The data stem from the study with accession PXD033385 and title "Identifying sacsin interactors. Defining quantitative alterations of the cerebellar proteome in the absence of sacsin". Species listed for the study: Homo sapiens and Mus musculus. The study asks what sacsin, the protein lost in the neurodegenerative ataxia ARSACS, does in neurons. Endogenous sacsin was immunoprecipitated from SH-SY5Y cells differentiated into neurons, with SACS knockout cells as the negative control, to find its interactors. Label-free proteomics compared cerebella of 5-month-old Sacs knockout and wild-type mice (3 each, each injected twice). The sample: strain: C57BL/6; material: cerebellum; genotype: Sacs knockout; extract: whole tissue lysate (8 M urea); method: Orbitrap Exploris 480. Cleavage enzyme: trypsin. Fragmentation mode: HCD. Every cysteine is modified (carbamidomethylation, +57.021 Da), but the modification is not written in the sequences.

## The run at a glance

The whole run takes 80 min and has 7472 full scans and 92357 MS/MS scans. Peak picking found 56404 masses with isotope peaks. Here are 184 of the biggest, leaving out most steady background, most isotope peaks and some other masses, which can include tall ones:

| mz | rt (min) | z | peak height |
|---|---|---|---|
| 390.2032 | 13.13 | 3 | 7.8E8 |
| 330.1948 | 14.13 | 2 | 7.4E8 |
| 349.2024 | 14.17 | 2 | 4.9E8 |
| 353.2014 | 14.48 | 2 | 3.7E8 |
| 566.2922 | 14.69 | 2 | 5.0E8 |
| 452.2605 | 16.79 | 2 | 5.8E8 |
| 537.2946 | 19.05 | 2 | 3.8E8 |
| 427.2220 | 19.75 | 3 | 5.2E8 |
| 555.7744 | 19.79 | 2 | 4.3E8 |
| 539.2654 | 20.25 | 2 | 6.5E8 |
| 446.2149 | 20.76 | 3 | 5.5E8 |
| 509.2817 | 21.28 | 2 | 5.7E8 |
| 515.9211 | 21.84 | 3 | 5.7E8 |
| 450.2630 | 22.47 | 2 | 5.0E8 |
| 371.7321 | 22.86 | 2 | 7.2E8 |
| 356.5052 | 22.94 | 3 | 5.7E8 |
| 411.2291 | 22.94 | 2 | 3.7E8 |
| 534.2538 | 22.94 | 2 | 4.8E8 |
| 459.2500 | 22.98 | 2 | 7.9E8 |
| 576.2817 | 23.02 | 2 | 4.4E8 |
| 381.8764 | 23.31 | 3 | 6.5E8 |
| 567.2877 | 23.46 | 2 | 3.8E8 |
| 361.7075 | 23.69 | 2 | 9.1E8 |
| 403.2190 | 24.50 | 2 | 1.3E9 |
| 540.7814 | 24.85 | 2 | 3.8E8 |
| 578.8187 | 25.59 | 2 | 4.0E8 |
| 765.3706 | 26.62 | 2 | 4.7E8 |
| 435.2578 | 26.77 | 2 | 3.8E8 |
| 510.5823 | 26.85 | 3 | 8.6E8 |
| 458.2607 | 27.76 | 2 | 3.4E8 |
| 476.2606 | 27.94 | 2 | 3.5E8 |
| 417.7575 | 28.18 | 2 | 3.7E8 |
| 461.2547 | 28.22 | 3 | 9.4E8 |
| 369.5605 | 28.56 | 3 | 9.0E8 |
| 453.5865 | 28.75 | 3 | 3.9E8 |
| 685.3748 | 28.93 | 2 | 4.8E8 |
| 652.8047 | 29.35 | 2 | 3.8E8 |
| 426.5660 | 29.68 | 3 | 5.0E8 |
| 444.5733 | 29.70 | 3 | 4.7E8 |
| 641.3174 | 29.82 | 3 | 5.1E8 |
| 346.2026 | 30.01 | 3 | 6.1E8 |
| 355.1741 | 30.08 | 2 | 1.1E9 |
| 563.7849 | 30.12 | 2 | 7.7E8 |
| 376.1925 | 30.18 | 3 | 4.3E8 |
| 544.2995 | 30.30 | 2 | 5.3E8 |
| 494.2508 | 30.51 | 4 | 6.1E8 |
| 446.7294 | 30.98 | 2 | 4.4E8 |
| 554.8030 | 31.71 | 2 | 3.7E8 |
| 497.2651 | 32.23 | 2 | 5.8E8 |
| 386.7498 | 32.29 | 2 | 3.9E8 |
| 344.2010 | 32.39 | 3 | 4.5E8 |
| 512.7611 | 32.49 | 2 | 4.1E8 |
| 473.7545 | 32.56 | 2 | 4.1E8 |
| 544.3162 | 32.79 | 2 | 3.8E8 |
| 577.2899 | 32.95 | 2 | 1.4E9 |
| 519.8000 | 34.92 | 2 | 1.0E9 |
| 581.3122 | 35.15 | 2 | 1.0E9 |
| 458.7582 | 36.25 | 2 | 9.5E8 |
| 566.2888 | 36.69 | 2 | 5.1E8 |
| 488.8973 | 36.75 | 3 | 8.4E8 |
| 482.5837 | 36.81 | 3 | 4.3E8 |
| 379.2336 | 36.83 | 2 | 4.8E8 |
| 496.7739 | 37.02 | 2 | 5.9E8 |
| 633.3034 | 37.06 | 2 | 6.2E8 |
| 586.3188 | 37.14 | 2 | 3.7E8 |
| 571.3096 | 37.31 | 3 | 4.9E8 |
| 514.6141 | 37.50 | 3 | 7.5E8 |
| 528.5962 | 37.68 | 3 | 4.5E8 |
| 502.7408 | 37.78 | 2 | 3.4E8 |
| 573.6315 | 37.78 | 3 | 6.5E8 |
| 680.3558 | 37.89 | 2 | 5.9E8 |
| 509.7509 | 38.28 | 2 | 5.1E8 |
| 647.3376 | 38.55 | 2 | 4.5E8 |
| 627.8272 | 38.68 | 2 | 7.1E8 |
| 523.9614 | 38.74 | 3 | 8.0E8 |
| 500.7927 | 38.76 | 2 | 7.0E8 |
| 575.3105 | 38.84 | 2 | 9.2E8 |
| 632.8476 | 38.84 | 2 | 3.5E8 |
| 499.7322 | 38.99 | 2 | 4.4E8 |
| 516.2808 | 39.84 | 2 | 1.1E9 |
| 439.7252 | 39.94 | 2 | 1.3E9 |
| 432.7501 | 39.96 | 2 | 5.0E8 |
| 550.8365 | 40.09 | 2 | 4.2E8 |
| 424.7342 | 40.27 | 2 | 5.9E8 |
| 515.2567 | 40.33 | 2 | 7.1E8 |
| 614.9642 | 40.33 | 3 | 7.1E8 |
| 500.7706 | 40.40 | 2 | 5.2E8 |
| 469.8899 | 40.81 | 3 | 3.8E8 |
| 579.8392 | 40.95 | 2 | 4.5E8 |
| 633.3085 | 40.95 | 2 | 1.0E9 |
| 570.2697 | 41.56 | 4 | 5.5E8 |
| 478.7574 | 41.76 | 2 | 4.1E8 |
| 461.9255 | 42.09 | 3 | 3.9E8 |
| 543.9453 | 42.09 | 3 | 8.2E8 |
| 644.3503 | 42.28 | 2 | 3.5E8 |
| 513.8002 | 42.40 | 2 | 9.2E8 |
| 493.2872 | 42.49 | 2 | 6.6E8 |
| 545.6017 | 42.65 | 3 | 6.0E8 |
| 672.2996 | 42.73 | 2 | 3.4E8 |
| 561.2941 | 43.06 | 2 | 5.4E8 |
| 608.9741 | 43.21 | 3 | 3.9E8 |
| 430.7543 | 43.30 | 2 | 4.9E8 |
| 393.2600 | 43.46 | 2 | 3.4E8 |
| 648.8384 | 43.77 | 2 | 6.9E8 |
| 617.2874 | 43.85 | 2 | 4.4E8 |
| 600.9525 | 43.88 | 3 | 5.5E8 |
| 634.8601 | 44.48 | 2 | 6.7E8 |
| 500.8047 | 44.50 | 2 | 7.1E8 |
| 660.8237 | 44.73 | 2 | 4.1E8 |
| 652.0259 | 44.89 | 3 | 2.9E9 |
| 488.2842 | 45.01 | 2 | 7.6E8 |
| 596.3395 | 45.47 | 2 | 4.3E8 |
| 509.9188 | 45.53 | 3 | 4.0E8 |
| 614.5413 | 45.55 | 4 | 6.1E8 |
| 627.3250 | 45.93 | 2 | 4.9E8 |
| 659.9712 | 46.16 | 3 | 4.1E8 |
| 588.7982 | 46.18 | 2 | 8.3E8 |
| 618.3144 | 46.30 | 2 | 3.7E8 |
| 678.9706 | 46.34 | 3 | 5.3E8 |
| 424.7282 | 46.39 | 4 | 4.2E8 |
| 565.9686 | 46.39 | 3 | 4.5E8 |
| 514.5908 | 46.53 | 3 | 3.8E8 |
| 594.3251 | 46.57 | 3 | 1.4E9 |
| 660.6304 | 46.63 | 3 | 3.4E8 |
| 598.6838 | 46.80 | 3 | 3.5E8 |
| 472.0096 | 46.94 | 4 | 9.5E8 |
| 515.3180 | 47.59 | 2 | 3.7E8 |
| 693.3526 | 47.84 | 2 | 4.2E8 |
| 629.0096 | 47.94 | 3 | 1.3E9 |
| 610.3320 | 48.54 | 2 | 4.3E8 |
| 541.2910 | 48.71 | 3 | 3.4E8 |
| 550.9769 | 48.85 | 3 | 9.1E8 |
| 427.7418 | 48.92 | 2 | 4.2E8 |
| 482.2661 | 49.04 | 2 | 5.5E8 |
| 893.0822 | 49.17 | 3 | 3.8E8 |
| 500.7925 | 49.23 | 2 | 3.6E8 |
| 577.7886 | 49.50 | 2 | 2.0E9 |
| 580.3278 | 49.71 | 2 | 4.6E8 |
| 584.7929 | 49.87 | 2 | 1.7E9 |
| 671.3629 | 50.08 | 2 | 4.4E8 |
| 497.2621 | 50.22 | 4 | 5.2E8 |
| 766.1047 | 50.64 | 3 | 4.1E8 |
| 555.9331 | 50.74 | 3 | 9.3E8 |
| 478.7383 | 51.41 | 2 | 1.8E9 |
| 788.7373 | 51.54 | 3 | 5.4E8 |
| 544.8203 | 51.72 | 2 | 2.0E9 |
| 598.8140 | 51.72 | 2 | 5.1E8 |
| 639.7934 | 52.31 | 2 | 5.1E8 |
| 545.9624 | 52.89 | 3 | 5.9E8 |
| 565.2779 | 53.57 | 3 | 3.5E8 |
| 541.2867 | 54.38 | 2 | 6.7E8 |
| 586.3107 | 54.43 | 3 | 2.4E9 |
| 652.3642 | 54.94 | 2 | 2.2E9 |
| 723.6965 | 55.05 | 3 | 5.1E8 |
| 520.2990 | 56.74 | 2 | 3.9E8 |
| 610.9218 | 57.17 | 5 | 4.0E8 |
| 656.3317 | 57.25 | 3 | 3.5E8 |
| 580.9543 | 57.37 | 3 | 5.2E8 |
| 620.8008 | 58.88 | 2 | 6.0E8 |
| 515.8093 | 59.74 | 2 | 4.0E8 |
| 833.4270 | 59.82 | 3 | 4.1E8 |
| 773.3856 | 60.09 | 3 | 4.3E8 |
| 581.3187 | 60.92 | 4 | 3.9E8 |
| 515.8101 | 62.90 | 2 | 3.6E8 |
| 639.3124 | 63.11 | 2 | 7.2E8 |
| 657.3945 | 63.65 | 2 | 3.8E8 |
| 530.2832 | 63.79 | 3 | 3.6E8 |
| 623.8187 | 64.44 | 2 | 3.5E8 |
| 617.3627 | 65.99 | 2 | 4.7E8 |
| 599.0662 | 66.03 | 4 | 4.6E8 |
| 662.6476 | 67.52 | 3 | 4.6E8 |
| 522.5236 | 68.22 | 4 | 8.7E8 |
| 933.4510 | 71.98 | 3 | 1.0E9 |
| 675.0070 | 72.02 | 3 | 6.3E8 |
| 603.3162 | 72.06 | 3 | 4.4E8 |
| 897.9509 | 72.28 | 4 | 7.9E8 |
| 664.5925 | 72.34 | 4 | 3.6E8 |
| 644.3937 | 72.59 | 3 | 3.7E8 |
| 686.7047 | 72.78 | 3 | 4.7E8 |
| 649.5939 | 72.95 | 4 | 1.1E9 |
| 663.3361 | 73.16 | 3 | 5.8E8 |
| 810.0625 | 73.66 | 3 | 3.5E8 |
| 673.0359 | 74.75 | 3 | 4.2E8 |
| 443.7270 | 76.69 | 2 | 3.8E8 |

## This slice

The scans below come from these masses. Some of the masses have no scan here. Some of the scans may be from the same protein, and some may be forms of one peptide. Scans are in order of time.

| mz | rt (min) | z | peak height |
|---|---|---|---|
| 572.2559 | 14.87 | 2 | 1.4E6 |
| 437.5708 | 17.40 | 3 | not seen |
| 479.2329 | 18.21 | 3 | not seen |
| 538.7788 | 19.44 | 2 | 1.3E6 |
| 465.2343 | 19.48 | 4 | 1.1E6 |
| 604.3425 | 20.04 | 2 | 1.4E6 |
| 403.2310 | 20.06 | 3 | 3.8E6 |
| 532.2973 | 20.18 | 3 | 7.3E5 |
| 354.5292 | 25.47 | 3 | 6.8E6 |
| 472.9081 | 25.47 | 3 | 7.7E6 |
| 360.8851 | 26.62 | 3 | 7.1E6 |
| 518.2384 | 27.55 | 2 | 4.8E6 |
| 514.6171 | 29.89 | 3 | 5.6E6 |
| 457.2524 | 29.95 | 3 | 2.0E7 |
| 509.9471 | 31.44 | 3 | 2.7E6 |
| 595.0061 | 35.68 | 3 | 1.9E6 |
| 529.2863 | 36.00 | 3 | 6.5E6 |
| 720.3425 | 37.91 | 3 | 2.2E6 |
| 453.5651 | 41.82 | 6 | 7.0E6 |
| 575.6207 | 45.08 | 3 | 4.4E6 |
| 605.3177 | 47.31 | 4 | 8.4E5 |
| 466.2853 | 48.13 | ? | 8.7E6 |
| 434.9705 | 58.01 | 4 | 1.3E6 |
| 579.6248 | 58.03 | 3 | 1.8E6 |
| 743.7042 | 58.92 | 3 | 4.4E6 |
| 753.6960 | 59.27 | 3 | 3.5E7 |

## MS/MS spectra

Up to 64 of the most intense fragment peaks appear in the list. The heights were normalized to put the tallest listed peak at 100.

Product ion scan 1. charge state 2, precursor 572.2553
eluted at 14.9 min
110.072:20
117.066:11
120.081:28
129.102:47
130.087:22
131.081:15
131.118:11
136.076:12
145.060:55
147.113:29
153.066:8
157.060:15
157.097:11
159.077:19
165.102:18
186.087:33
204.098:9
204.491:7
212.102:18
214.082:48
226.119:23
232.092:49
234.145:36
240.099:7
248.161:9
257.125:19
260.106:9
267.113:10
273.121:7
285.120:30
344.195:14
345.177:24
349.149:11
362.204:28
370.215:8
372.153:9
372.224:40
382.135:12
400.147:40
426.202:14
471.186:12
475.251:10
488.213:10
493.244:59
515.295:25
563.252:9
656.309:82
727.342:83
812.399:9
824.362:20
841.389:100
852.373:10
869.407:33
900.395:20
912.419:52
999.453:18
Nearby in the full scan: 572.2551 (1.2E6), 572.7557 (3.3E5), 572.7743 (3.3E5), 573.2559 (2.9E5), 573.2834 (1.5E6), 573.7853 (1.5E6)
Peak identities: y1 = 147.113 | y2 = 234.145 | y3 = 362.204 | y4 = 493.244 | y5 = 656.309 | y6 = 727.342 | y7 = 841.389 | y8 = 912.419 | y9 = 999.453 | b2 = 145.060 | b3 = 232.092 | b6 = 488.213 | y1-H2O = 129.102 | y1-NH3 = 130.087 | y3-H2O = 344.195 | y3-NH3 = 345.177 | y7-NH3 = 824.362 | b3-H2O = 214.082 | b4-H2O = 285.120 | b5-NH3 = 400.147 | b6-NH3 = 471.186 | a2 = 117.066 | a3 = 204.098 | prec-H2O(2+) = 563.252 | internal SA-CO = 131.081 | internal SA = 159.077 | internal AN = 186.087 | internal ANA = 257.125 | internal MQ = 260.106 | internal SAN = 273.121 | internal NAY = 349.149 | immonium Y = 136.076
Rank 1: SGSANAYMQSK, probability 0.99
Protein: A-type voltage-gated potassium channel KCND2 (Kcnd2, Q9Z0V2)

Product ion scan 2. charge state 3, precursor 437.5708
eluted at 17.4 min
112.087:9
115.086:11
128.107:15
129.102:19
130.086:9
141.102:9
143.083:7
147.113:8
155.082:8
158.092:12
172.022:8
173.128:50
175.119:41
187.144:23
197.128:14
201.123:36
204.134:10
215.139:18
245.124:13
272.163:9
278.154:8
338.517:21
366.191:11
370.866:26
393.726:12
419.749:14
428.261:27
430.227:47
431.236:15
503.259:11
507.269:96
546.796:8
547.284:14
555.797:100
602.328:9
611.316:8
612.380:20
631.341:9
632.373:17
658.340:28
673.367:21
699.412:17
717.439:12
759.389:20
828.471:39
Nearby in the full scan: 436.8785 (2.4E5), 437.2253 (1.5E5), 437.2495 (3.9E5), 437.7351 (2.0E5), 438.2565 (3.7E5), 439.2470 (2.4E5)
Peak identities: no assignments
Rank 1: no confident match

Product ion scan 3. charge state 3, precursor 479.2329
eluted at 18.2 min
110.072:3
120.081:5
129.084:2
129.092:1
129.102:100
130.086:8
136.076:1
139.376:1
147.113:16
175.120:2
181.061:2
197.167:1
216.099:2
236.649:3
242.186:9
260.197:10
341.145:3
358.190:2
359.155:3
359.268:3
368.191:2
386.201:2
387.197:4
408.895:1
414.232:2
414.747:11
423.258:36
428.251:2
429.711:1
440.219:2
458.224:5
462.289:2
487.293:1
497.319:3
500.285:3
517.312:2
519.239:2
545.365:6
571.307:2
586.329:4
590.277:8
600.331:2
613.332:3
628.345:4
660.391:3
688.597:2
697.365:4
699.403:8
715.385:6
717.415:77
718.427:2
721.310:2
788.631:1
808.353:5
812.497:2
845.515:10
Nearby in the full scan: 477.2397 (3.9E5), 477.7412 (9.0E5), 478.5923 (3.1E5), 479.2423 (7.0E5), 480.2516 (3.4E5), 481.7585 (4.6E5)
Peak identities: y1 = 147.113 | y4 = 519.239 | y5 = 590.277 | y6 = 721.310 | y7 = 808.353 | b3 = 387.197 | b4 = 500.285 | b5 = 628.345 | b6 = 715.385 | b6(2+) = 358.190 | y1-H2O = 129.102 | y1-NH3 = 130.086 | y3-H2O = 386.201 | b6-H2O = 697.365
Rank 1: TRELQSMADQEK, probability 0.99
Protein: Pyrroline-5-carboxylate reductase 2 (Pycr2, Q922Q4)

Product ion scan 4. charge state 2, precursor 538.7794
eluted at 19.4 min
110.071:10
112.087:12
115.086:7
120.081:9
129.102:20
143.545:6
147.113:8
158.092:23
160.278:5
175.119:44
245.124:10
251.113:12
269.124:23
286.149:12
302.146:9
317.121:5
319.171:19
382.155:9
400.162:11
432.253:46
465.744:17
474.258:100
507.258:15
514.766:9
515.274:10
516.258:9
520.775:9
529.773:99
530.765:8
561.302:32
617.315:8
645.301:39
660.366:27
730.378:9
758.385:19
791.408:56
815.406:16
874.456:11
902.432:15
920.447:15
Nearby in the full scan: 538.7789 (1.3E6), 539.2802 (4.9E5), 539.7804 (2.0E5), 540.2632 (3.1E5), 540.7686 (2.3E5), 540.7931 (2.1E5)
Peak identities: y1 = 175.119 | y3 = 319.171 | y4 = 432.253 | y5 = 561.302 | y6 = 660.366 | y7 = 791.408 | y8(2+) = 474.258 | b2 = 286.149 | b4 = 516.258 | b5 = 645.301 | b6 = 758.385 | b7 = 815.406 | b8 = 902.432 | y1-NH3 = 158.092 | y2-NH3 = 245.124 | y3-NH3 = 302.146 | y8-NH3(2+) = 465.744 | b2-NH3 = 269.124 | b3-NH3 = 400.162 | prec-H2O(2+) = 529.773 | immonium R-NH3 = 112.087
Rank 1: ERMVEIGSR, probability 0.99
Protein: Nucleolar transcription factor 1 (Ubtf, P25976)

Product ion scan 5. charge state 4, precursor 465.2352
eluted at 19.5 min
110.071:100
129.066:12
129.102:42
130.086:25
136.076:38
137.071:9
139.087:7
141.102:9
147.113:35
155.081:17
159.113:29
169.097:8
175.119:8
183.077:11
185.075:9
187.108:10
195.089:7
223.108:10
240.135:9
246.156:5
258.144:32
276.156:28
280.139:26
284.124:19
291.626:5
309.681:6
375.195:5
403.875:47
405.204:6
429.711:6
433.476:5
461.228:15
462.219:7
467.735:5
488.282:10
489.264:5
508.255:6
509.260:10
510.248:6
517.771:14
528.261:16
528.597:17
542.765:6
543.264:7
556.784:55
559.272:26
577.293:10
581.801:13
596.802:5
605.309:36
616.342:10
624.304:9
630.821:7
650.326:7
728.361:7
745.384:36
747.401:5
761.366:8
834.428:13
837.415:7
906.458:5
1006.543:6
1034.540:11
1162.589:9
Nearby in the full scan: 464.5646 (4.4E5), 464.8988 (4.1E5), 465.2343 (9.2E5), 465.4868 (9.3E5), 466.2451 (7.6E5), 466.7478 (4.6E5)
Peak identities: y1 = 147.113 | y2 = 276.156 | y4 = 462.219 | y5 = 559.272 | y5(2+) = 280.139 | y15(3+) = 577.293 | b2 = 129.066 | b9(2+) = 461.228 | b10 = 1034.540 | b10(2+) = 517.771 | b11 = 1162.589 | b11(2+) = 581.801 | b12(2+) = 650.326 | b15(3+) = 528.261 | y1-H2O = 129.102 | y1-NH3 = 130.086 | y2-H2O = 258.144 | b10-NH3(2+) = 509.260 | a10 = 1006.543 | internal PA-CO = 141.102 | internal PA = 169.097 | internal GH = 195.089 | internal PAD = 284.124 | immonium H = 110.071 | b15(3+) iso1 = 528.597
Rank 1: GAGHEIREAIQHPADEK, probability 0.99
Protein: CYFIP-related Rac1 interactor B (Cyrib, Q921M7)

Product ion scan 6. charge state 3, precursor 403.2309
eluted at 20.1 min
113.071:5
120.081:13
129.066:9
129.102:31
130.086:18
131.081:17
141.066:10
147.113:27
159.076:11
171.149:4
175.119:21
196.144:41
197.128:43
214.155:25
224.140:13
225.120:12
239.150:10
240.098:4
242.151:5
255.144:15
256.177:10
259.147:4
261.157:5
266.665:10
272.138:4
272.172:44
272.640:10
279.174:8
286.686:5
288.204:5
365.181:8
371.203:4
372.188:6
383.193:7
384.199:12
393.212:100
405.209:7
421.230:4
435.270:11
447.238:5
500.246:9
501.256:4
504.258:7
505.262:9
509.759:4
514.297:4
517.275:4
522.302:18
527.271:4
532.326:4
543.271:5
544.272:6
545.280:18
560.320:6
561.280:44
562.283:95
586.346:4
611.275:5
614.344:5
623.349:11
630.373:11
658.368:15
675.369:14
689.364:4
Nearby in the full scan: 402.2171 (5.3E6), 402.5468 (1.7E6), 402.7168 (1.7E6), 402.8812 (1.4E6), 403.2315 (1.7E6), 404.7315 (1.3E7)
Peak identities: y1 = 175.119 | y2 = 288.204 | y3 = 435.270 | y4 = 522.302 | y5 = 623.349 | b2(2+) = 129.102 | b5 = 514.297 | immonium F = 120.081
Rank 1: KKADAATSFLR, probability 0.90
Protein: a variant or close relative of Ankyrin-1 (Ank1, Q02357)

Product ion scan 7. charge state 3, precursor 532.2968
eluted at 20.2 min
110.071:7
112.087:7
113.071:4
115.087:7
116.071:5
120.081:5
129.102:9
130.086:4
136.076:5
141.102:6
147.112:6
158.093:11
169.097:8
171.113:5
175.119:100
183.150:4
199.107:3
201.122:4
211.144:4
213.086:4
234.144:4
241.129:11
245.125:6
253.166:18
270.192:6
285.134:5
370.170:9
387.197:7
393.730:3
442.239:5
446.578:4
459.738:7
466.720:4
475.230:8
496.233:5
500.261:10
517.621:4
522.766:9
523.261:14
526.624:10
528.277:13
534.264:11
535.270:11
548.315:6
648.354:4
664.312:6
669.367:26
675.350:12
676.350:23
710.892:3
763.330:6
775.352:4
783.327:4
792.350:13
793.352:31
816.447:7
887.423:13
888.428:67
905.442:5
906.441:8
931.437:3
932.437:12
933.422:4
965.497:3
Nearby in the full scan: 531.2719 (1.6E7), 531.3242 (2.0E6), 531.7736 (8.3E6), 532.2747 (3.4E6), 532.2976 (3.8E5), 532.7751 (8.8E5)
Peak identities: y1 = 175.119 | y4 = 500.261 | y12(2+) = 669.367 | y12(3+) = 446.578 | b8(2+) = 442.239 | b10(2+) = 548.315 | b13(2+) = 710.892 | y1-NH3 = 158.093 | b2-NH3 = 241.129 | prec-NH3(3+) = 526.624 | immonium R-NH3 = 112.087
Rank 1: TRPLGSRDVLPNNR, probability 0.90
Protein: Tripeptidyl-peptidase 2 (Tpp2, Q64514)

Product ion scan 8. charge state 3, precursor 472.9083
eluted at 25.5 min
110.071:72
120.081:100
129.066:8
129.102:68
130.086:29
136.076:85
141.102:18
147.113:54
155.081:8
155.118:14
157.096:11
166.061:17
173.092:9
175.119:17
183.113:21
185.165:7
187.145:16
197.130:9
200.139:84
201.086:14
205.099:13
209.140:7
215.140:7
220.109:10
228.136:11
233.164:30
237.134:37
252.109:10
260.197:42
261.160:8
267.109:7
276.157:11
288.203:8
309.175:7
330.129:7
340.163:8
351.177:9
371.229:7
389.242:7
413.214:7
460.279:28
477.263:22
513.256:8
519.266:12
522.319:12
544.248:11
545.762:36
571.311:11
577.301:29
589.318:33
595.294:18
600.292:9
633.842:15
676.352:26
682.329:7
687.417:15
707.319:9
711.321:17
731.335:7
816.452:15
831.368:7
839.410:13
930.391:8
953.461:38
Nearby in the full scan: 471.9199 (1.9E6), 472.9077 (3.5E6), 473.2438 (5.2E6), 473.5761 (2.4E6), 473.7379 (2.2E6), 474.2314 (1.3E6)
Peak identities: y1 = 147.113 | y2 = 260.197 | y3 = 389.242 | y4 = 460.279 | y5 = 589.318 | y6 = 676.352 | y7 = 839.410 | y8 = 953.461 | y9(2+) = 545.762 | y10(2+) = 595.294 | b2 = 228.136 | y1-H2O = 129.102 | y1-NH3 = 130.086 | y3-H2O = 371.229 | y5-H2O = 571.311 | a2 = 200.139 | internal EA-CO = 173.092 | internal EA = 201.086 | internal VH-CO = 209.140 | internal VH = 237.134 | internal HN = 252.109 | internal EAE = 330.129 | internal VHN = 351.177 | immonium H = 110.071 | immonium Y = 136.076
Rank 1: NIVHNYSEAEIK, probability 0.99
Protein: Epsin-1 (Epn1, Q80VP1) (or a close relative)

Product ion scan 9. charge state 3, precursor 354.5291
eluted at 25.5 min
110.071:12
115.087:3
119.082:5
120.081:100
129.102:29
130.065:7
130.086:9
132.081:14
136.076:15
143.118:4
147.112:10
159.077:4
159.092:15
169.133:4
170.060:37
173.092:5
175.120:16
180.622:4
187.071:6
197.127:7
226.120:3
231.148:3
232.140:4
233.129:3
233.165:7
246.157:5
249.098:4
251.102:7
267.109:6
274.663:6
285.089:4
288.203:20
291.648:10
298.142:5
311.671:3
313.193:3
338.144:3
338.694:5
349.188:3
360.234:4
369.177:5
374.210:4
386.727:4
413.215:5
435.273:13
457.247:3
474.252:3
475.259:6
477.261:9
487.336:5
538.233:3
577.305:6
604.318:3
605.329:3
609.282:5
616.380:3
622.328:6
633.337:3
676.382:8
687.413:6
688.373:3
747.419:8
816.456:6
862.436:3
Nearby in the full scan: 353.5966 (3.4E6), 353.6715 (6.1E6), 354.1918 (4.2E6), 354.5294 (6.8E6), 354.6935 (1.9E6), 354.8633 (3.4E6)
Against scan 6, this peptide measures about 146.11 Da lighter. The peaks in common include scan 6's y1, y2 and y3.
Peak identities: y1 = 175.120 | y2 = 288.203 | y3 = 435.273 | y6 = 676.382 | y6(2+) = 338.694 | y7 = 747.419 | y7(2+) = 374.210 | y8 = 862.436 | b5 = 457.247 | b3-NH3 = 298.142 | b4-NH3 = 369.177 | internal AAT[Dehydrated] = 226.120 | immonium F = 120.081
Rank 1: KADAAT[Dehydrated]SFLR, probability 0.55; KADAATS[Dehydrated]FLR, probability 0.30
Protein: Ankyrin-1 (Ank1, Q02357)

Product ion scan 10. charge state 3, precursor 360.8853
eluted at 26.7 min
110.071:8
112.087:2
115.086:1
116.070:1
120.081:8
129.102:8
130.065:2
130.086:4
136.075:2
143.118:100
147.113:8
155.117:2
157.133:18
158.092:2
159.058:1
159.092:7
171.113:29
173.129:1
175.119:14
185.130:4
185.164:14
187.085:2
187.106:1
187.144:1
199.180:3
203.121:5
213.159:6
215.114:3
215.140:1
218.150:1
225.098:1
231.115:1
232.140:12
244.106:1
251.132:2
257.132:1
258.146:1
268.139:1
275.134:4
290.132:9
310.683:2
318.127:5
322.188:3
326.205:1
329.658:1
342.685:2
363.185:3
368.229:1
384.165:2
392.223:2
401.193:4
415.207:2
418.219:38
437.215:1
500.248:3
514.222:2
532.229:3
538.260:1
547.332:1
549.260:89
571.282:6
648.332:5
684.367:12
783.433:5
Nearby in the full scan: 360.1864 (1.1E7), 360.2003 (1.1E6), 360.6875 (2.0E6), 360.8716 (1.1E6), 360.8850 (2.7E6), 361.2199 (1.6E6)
Peak identities: y1 = 147.113 | y3 = 363.185 | y4 = 500.248 | y5 = 571.282 | y6 = 684.367 | y6(2+) = 342.685 | y7 = 783.433 | y7(2+) = 392.223 | b2 = 185.130 | y1-H2O = 129.102 | y1-NH3 = 130.086 | y2-H2O = 258.146 | a2 = 157.133 | immonium H = 110.071
Rank 1: ALIVLAHSEK, probability 0.99
Protein: NAD(P)H dehydrogenase [quinone] 1 (Nqo1, Q64669)

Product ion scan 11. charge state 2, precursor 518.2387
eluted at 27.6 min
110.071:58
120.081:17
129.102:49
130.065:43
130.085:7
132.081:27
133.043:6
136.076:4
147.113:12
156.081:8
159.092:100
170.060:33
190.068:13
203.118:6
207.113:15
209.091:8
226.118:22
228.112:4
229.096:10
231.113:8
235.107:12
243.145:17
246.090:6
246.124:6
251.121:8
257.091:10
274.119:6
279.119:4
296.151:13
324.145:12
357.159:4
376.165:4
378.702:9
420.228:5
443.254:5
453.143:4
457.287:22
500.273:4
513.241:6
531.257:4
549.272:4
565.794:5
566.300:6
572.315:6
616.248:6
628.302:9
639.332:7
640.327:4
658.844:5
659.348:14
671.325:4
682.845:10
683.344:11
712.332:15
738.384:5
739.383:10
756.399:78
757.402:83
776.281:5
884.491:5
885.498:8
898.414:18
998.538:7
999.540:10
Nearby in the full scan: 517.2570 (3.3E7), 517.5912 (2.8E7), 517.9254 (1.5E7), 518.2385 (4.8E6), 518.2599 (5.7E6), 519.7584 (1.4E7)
Peak identities: y1 = 147.113 | y3 = 420.228 | y4 = 549.272 | y5 = 712.332 | y6 = 898.414 | b2 = 324.145 | b4 = 616.248 | b5 = 776.281 | y1-H2O = 129.102 | y1-NH3 = 130.085 | y4-H2O = 531.257 | a2 = 296.151 | internal YEC = 453.143 | immonium H = 110.071 | immonium C(cam) = 133.043 | immonium Y = 136.076 | immonium W = 159.092
Rank 1: HWYECLK, probability 0.99
Protein: Rabphilin-3A (Rph3a, P47708)
Further peaks fit a co-eluting peptide: WSFMNKPSDGRPK, 3+, precursor 517.26. Ions: b2 = 274.119 | y4 = 457.287 | y5 = 572.315 | y6 = 659.348 | y7 = 756.399 | y8 = 884.491 | y9 = 998.538

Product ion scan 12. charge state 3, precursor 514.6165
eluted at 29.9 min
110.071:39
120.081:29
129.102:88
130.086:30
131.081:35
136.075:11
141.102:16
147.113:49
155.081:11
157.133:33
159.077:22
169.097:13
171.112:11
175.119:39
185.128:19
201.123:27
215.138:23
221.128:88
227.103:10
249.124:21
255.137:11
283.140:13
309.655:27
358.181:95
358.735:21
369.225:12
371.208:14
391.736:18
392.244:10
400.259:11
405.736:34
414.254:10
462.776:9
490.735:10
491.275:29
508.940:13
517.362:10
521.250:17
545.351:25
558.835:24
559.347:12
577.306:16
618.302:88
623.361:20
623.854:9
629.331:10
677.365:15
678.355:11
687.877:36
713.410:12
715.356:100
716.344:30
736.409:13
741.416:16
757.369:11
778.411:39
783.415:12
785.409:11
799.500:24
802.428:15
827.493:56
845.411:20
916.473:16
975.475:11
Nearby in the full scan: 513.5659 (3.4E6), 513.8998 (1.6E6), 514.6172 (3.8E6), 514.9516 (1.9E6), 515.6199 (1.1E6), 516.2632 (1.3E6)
Peak identities: y1 = 175.119 | y5 = 521.250 | y6 = 618.302 | y6(2+) = 309.655 | y7 = 715.356 | y7(2+) = 358.181 | b4 = 545.351 | b7 = 827.493 | b8(2+) = 462.776 | y10-NH3(2+) = 490.735 | b7-NH3(2+) = 405.736 | a4 = 517.362 | prec-NH3(3+) = 508.940 | internal PGQ = 283.140 | immonium F = 120.081
Rank 1: RFKLPGQPPASMGR, probability 0.90
Protein: Rab GDP dissociation inhibitor beta (Gdi2, Q61598)

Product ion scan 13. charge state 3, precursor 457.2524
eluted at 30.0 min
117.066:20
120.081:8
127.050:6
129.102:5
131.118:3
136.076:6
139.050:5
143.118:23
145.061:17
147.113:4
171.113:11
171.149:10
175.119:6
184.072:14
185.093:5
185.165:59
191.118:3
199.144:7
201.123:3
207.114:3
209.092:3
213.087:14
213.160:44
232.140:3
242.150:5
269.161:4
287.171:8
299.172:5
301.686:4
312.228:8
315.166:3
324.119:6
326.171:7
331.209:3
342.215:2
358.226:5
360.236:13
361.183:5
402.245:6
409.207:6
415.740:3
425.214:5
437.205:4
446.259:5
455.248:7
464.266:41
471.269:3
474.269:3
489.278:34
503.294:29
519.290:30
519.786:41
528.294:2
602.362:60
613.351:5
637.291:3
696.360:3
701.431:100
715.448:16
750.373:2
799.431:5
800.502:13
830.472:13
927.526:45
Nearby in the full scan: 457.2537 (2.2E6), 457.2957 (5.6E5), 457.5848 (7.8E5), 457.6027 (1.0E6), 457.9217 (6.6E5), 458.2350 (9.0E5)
Peak identities: y1 = 147.113 | y3 = 360.236 | y4 = 489.278 | y5 = 602.362 | y5(2+) = 301.686 | y6 = 715.448 | y6(2+) = 358.226 | y7 = 830.472 | y7(2+) = 415.740 | y8 = 927.526 | y8(2+) = 464.266 | y9(2+) = 528.294 | y11(2+) = 613.351 | b2 = 145.061 | b4 = 315.166 | y1-H2O = 129.102 | y4-H2O = 471.269 | y9-H2O(2+) = 519.290 | y9-NH3(2+) = 519.786 | b2-H2O = 127.050 | b3-H2O = 184.072 | b5-H2O = 425.214 | b7-H2O = 637.291 | b8-H2O = 750.373 | a2 = 117.066 | a4 = 287.171 | internal GL-CO = 143.118 | internal GL = 171.113 | internal PD-CO = 185.093 | internal PD = 213.087 | internal LQ = 242.150 | internal GLQ = 299.172 | internal PDL = 326.171
Rank 1: GSGLQPDLIEGRK, probability 0.99
Protein: Ankyrin-1 (Ank1, Q02357)

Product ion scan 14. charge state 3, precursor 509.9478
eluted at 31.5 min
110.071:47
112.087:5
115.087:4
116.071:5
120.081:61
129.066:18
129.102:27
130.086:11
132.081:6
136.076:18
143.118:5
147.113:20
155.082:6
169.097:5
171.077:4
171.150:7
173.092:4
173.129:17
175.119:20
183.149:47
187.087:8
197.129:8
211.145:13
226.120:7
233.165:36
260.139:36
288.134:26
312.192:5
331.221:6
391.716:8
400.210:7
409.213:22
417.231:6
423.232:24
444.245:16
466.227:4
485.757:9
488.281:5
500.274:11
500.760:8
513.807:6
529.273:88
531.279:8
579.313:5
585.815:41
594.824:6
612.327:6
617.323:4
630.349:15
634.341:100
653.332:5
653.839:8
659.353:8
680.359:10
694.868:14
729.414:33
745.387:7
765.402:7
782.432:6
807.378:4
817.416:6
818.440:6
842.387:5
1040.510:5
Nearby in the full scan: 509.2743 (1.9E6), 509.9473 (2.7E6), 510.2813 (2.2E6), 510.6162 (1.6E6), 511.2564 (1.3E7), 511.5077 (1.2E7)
Peak identities: y1 = 175.119 | y2 = 331.221 | y6 = 782.432 | y6(2+) = 391.716 | y8(2+) = 485.757 | y9(2+) = 529.273 | y10(2+) = 585.815 | y11(2+) = 634.341 | y11(3+) = 423.232 | y6-NH3 = 765.402 | y9-NH3 = 1040.510 | a2 = 233.165 | immonium R-NH3 = 112.087 | immonium F = 120.081
Rank 1: FLPISSTPQPERR, probability 0.99
Protein: Protein spire homolog 1 (Spire1, Q52KF3)
Further peaks fit a co-eluting peptide: SLHTLFGDK, 2+, precursor 509.27. Ions: y1 = 147.113 | y4 = 466.227 | y5 = 579.313 | y6 = 680.359 | y7 = 817.416

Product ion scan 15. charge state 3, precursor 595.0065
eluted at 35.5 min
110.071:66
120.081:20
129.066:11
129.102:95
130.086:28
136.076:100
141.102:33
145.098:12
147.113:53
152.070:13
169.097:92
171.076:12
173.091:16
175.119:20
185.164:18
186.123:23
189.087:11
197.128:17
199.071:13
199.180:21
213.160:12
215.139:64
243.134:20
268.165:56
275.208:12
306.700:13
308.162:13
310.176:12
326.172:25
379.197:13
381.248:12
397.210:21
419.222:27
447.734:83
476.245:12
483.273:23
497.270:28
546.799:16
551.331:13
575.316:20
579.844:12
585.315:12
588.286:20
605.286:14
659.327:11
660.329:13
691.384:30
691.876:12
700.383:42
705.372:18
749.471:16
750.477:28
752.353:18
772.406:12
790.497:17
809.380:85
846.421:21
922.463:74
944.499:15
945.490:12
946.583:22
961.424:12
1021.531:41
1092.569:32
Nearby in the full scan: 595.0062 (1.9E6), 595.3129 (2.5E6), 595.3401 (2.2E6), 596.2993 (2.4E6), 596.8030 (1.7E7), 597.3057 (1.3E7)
Peak identities: y1 = 147.113 | y2 = 275.208 | y9 = 946.583 | b6 = 700.383 | b7(2+) = 419.222 | b8(2+) = 447.734 | b9(2+) = 497.270 | b10(2+) = 546.799 | b11(2+) = 575.316 | b13(2+) = 705.372 | y1-H2O = 129.102 | y1-NH3 = 130.086 | y13-H2O(2+) = 691.876 | b5-H2O = 551.331 | immonium H = 110.071 | immonium Y = 136.076
Rank 1: IRIDAMHGVVGPYVKK, probability 0.99
Protein: Phosphoglucomutase-1 (Pgm1, Q9D0F9)

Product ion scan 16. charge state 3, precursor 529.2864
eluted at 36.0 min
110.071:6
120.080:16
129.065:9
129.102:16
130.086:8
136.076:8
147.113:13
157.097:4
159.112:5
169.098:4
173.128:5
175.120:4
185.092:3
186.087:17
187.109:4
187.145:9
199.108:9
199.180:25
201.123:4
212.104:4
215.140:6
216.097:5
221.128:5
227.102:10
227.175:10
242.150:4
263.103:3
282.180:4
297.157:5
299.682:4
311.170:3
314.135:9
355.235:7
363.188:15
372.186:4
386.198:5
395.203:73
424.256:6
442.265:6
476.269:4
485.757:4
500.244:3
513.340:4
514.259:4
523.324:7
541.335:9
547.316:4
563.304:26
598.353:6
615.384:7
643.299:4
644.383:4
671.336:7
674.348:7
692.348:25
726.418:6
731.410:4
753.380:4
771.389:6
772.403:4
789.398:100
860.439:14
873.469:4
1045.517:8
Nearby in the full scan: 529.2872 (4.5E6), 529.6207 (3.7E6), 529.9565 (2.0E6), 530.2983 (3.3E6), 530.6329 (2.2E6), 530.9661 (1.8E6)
Peak identities: y1 = 147.113 | y3 = 363.188 | y4 = 476.269 | y5 = 563.304 | y6 = 692.348 | y7 = 789.398 | y7(2+) = 395.203 | y8 = 860.439 | y10 = 1045.517 | b2 = 227.175 | b3 = 355.235 | b4 = 442.265 | b5 = 541.335 | b6 = 598.353 | b7 = 726.418 | y1-H2O = 129.102 | y1-NH3 = 130.086 | y7-H2O = 771.389 | y7-H2O(2+) = 386.198 | y10-H2O(2+) = 514.259 | y13-H2O(2+) = 671.336 | b4-H2O = 424.256 | b5-H2O = 523.324 | a2 = 199.180 | a5 = 513.340 | internal VG = 157.097 | internal SV-CO = 159.112 | internal AP = 169.098 | internal SI-CO = 173.128 | internal GQ = 186.087 | internal SV = 187.109 | internal PE-CO = 199.108 | internal SI = 201.123 | internal QS = 216.097 | internal PE = 227.102 | internal LQ = 242.150 | internal QAP = 297.157 | internal PES = 314.135 | internal QSVG = 372.186
Rank 1: LLQSVGQAPESISEK, probability 0.99
Protein: NEDD8-activating enzyme E1 regulatory subunit (Nae1, Q8VBW6)

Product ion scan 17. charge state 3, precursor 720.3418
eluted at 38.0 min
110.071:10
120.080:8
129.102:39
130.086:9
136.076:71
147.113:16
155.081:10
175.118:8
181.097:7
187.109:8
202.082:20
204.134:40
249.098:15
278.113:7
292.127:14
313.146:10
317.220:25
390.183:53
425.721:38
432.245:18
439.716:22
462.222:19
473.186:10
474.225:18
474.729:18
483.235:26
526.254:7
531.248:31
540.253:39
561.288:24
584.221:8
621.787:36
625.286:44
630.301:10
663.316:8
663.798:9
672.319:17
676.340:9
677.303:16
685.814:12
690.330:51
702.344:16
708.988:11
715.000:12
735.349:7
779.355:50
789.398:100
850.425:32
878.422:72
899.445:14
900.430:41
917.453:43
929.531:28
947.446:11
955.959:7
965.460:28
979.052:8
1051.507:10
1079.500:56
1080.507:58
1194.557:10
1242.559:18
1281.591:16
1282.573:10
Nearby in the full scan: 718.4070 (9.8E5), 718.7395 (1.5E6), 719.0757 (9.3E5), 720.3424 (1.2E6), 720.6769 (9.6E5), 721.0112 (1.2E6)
Peak identities: y1 = 147.113 | y2 = 204.134 | y3 = 317.220 | y4 = 432.245 | y5 = 561.288 | y6 = 690.330 | y7 = 789.398 | y8 = 917.453 | y9 = 1080.507 | y10 = 1194.557 | y11 = 1281.591 | y17(2+) = 955.959 | b2 = 249.098 | b4 = 462.222 | b5 = 625.286 | b5(2+) = 313.146 | b7 = 779.355 | b7(2+) = 390.183 | b8 = 878.422 | b8(2+) = 439.716 | b9 = 965.460 | b9(2+) = 483.235 | b10 = 1079.500 | b10(2+) = 540.253 | b11 = 1242.559 | b11(2+) = 621.787 | b12(2+) = 685.814 | b13(2+) = 735.349 | y1-H2O = 129.102 | y1-NH3 = 130.086 | y2-NH3 = 187.109 | y6-H2O = 672.319 | y8-H2O = 899.445 | y8-NH3 = 900.430 | b9-H2O = 947.446 | b9-H2O(2+) = 474.225 | b10-H2O(2+) = 531.248 | b12-NH3(2+) = 677.303 | a8 = 850.425 | a10 = 1051.507 | internal PG = 155.081 | internal SN = 202.082 | internal NY = 278.113 | internal YQ = 292.127 | internal VEED = 473.186 | immonium H = 110.071 | immonium Y = 136.076 | b9-H2O(2+) iso1 = 474.729
Rank 1: [Gln->pyro-Glu]-QHGRYPGVSNYQVEEDIGK, probability 0.99
Protein: NEDD8-activating enzyme E1 regulatory subunit (Nae1, Q8VBW6)

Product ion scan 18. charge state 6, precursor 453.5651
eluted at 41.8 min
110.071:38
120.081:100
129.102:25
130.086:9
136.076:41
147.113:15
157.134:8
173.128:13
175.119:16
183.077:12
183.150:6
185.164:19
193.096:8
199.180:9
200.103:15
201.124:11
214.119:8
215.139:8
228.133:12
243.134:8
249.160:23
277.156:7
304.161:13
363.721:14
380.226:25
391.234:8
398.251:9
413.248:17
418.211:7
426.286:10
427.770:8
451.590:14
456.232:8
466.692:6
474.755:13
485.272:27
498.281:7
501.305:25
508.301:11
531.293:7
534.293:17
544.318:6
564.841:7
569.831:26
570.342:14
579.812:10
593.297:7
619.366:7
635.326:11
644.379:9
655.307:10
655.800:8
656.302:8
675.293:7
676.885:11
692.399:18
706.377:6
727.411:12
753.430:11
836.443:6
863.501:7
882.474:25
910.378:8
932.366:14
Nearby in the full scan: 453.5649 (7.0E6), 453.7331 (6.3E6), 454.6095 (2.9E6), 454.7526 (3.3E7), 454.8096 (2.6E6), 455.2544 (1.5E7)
Peak identities: y1 = 175.119 | y6(2+) = 363.721 | y7(2+) = 427.770 | y8(2+) = 501.305 | y9(2+) = 569.831 | y9(3+) = 380.226 | y10(2+) = 619.366 | y10(3+) = 413.248 | y11(2+) = 676.885 | y11(3+) = 451.590 | y12(2+) = 727.411 | y12(3+) = 485.272 | y13(3+) = 534.293 | y14(2+) = 836.443 | b2 = 214.119 | b8 = 932.366 | b8(2+) = 466.692 | internal QIR = 398.251 | immonium H = 110.071 | immonium F = 120.081 | immonium Y = 136.076
Rank 1: VNESSHYDLAFTDVHFKPGQIRR, probability 0.99
Protein: Tripeptidyl-peptidase 2 (Tpp2, Q64514)

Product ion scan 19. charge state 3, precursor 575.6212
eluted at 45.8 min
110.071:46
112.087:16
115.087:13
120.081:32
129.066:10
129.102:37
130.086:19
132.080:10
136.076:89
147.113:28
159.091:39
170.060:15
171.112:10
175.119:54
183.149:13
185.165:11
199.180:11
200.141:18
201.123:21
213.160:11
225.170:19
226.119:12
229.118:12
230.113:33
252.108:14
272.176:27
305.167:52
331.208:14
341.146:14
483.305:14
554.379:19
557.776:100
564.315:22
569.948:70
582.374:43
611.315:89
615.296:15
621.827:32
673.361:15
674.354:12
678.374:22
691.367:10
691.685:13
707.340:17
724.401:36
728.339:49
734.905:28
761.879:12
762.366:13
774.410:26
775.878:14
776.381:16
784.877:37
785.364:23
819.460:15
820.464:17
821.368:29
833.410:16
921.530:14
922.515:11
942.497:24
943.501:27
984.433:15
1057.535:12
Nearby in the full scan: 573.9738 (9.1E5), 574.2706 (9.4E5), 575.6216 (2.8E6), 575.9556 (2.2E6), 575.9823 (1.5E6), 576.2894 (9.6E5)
Peak identities: y1 = 175.119 | y4(2+) = 305.167 | y8(2+) = 557.776 | y9(2+) = 615.296 | y11(2+) = 728.339 | y12(2+) = 784.877 | b5 = 611.315 | b6 = 724.401 | b12(2+) = 775.878 | y6-NH3 = 821.368 | y7-NH3 = 984.433 | prec-NH3(3+) = 569.948 | internal N[Deamidated]L-CO = 201.123 | internal N[Deamidated]L = 229.118 | immonium R-NH3 = 112.087 | immonium F = 120.081 | immonium Y = 136.076 | b12(2+) iso1 = 776.381
Rank 1: RLPEN[Deamidated]LYNDRMFR, probability 0.99
Protein: Cytochrome b-c1 complex subunit 7 (UQCRB, P14927, Homo sapiens)

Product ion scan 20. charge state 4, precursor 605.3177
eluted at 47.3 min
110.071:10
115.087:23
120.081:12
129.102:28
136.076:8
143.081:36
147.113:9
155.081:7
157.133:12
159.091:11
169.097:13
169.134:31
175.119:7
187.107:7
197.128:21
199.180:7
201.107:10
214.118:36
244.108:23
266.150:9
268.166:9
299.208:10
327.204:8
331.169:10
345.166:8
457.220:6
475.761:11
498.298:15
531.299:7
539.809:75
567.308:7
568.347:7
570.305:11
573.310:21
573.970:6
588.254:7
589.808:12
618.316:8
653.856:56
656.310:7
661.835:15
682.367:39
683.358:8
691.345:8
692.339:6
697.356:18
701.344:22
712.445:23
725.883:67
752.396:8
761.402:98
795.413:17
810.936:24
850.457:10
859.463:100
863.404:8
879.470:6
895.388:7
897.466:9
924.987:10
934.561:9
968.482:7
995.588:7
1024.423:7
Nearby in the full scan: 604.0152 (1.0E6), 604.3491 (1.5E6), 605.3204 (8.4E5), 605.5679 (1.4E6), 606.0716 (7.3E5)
Peak identities: y1 = 147.113 | y9(2+) = 539.809 | y11(2+) = 653.856 | y12(2+) = 682.367 | y13(2+) = 725.883 | y14(2+) = 761.402 | y15(2+) = 810.936 | y16(2+) = 859.463 | y16(3+) = 573.310 | y17(2+) = 924.987 | b2 = 143.081 | b3 = 214.118 | b4 = 327.204 | b6 = 570.305 | b7 = 701.344 | b9 = 897.466 | y1-H2O = 129.102 | y9-NH3(2+) = 531.299 | y14-H2O(2+) = 752.396 | y16-H2O(2+) = 850.457 | a2 = 115.087 | a4 = 299.208 | internal GP = 155.081 | internal PA = 169.097 | internal PV-CO = 169.134 | internal PV = 197.128 | internal GW = 244.108 | internal PAP = 266.150 | internal PVA = 268.166 | immonium W = 159.091
Rank 1: AAAIGWMPVASGPMPAPPRQERK, probability 0.99
Protein: A-type voltage-gated potassium channel KCND2 (Kcnd2, Q9Z0V2)

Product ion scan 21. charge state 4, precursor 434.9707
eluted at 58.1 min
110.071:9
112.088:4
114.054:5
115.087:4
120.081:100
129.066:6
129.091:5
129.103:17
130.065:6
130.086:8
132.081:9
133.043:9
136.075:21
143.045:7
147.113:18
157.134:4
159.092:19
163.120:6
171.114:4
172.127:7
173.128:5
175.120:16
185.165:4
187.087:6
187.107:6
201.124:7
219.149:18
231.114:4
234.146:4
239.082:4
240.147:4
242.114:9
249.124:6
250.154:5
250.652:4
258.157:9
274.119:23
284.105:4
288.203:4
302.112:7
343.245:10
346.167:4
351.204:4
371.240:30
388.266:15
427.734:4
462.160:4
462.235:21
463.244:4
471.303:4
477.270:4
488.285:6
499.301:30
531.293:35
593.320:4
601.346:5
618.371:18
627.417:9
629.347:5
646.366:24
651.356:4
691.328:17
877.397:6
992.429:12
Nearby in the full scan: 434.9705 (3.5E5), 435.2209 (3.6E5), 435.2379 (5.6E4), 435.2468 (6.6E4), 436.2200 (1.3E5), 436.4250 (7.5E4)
Peak identities: y1 = 147.113 | y3 = 351.204 | y5 = 531.293 | y6 = 691.328 | y6(2+) = 346.167 | y7 = 877.397 | y8 = 992.429 | b2 = 258.157 | b3 = 371.240 | b4 = 499.301 | b4(2+) = 250.154 | b5 = 646.366 | y1-H2O = 129.103 | y1-NH3 = 130.086 | b2-H2O = 240.147 | b5-NH3 = 629.347 | a3 = 343.245 | a4 = 471.303 | a5 = 618.371 | internal DW-CO = 274.119 | internal DW = 302.112 | internal IQFV = 488.285 | immonium R-NH3 = 112.088 | immonium F = 120.081 | immonium C(cam) = 133.043 | immonium W = 159.092
Rank 1: RTIQFVDWCPT[Dehydrated]GFK, probability 0.90
Protein: Tubulin alpha-1A chain (Tuba1a, P68369) (or a close relative)

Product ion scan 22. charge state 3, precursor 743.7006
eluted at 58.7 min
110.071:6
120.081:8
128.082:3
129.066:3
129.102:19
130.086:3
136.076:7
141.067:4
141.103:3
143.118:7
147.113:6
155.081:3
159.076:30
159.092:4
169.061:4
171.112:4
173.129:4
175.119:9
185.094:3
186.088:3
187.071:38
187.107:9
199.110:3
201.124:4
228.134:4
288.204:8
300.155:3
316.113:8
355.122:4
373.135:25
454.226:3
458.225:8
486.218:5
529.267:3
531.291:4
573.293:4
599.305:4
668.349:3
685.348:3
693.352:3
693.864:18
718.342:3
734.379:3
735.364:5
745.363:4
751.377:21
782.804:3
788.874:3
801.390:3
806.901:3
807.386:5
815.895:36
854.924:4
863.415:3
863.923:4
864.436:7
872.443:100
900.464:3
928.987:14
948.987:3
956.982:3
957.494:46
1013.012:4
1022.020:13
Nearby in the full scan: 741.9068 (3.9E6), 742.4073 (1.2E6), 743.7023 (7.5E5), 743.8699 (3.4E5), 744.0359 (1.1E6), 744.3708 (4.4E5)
Peak identities: y1 = 175.119 | y2 = 288.204 | y10(2+) = 573.293 | y12(2+) = 693.864 | y13(2+) = 751.377 | y14(2+) = 815.895 | y15(2+) = 872.443 | y16(2+) = 928.987 | y17(2+) = 957.494 | y18(2+) = 1022.020 | b2 = 187.071 | b3 = 316.113 | b4 = 373.135 | b5 = 486.218 | b6 = 599.305 | y12-NH3(2+) = 685.348 | y14-H2O(2+) = 806.901 | y14-NH3(2+) = 807.386 | y15-NH3(2+) = 863.923 | y17-NH3(2+) = 948.987 | y18-H2O(2+) = 1013.012 | b2-H2O = 169.061 | b4-H2O = 355.122 | a2 = 159.076 | a5 = 458.225 | internal GA = 129.066 | internal GI-CO = 143.118 | internal GI = 171.112 | internal GAG = 186.088 | internal EGI = 300.155 | immonium H = 110.071 | immonium Y = 136.076
Rank 1: DAEGILEDLQSYRGAGHEIR, probability 0.99
Protein: CYFIP-related Rac1 interactor B (Cyrib, Q921M7)

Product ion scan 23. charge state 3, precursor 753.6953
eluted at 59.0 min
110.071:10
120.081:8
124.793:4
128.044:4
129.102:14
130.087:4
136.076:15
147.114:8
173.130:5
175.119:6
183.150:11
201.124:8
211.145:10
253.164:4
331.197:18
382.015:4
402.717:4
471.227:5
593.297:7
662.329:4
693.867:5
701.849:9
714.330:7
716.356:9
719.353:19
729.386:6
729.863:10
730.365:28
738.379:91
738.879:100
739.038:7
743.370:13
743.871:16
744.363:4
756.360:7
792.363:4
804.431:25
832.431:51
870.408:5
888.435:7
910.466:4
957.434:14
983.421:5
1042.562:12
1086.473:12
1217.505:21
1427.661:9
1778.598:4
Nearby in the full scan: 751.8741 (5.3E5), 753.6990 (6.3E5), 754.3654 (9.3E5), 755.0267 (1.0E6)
Peak identities: y1 = 147.114 | y3 = 331.197 | y5 = 593.297 | y6 = 756.360 | y7 = 870.408 | y8 = 957.434 | y9 = 1086.473 | y10 = 1217.505 | y12 = 1427.661 | y12(2+) = 714.330 | b5 = 662.329 | b6 = 719.353 | b7 = 832.431 | b9 = 1042.562 | y1-H2O = 129.102 | y1-NH3 = 130.087 | b13-H2O(2+) = 743.370 | internal PIME = 471.227 | immonium F = 120.081 | immonium Y = 136.076 | b13-H2O(2+) iso1 = 743.871
Rank 1: YREVNGLPIMESNYFDPSK, probability 0.99
Protein: NADH dehydrogenase [ubiquinone] 1 beta subcomplex subunit 11, mitochondrial (Ndufb11, O09111)

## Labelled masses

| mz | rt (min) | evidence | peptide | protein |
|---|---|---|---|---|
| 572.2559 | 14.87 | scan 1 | SGSANAYMQSK | Kcnd2 |
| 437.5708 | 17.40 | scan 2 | no label | - |
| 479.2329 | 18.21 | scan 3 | TRELQSMADQEK | Pycr2 |
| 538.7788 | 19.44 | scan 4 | ERMVEIGSR | Ubtf |
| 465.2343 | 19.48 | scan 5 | GAGHEIREAIQHPADEK | Cyrib |
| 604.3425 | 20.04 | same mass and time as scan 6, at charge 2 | KKADAATSFLR | a variant or close relative of Ank1 |
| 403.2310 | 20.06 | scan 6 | KKADAATSFLR | a variant or close relative of Ank1 |
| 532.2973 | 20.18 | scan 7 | TRPLGSRDVLPNNR | Tpp2 |
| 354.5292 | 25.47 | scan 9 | KADAAT[Dehydrated]SFLR (site uncertain) | Ank1 |
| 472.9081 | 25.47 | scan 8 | NIVHNYSEAEIK | Epn1 (or a close relative) |
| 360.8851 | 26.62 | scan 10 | ALIVLAHSEK | Nqo1 |
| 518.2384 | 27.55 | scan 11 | HWYECLK | Rph3a |
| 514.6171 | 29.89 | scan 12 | RFKLPGQPPASMGR | Gdi2 |
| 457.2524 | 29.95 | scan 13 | GSGLQPDLIEGRK | Ank1 |
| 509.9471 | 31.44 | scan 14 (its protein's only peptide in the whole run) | FLPISSTPQPERR | Spire1 (rests on one peptide) |
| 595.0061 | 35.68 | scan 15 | IRIDAMHGVVGPYVKK | Pgm1 |
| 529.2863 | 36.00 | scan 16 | LLQSVGQAPESISEK | Nae1 |
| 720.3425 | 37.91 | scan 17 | [Gln->pyro-Glu]-QHGRYPGVSNYQVEEDIGK | Nae1 |
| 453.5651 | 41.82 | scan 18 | VNESSHYDLAFTDVHFKPGQIRR | Tpp2 |
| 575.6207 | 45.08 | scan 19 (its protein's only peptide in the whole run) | RLPEN[Deamidated]LYNDRMFR | UQCRB (rests on one peptide) |
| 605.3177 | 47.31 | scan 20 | AAAIGWMPVASGPMPAPPRQERK | Kcnd2 |
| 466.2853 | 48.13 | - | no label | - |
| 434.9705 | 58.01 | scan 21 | RTIQFVDWCPT[Dehydrated]GFK | Tuba1a (or a close relative) |
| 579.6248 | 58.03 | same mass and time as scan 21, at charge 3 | RTIQFVDWCPT[Dehydrated]GFK | Tuba1a (or a close relative) |
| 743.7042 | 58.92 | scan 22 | DAEGILEDLQSYRGAGHEIR | Cyrib |
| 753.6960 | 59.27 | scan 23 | YREVNGLPIMESNYFDPSK | Ndufb11 |

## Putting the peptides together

- Scans 1 and 20: 2 peptides of A-type voltage-gated potassium channel KCND2 (Kcnd2, Q9Z0V2). These scans cover residues 14-36 and 438-448 of its 630 residues.
- Scans 5 and 22: 2 peptides of CYFIP-related Rac1 interactor B (Cyrib, Q921M7). These scans cover residues 45-74 of its 324 residues.
- Scans 6, 9 and 13: 3 peptides of Ankyrin-1 (Ank1, Q02357) or of its close relatives.
- Scans 7 and 18: 2 peptides of Tripeptidyl-peptidase 2 (Tpp2, Q64514). These scans cover residues 639-661 and 804-817 of its 1262 residues.
- Scans 16 and 17: 2 peptides of NEDD8-activating enzyme E1 regulatory subunit (Nae1, Q8VBW6). These scans cover residues 364-378 and 438-456 of its 534 residues.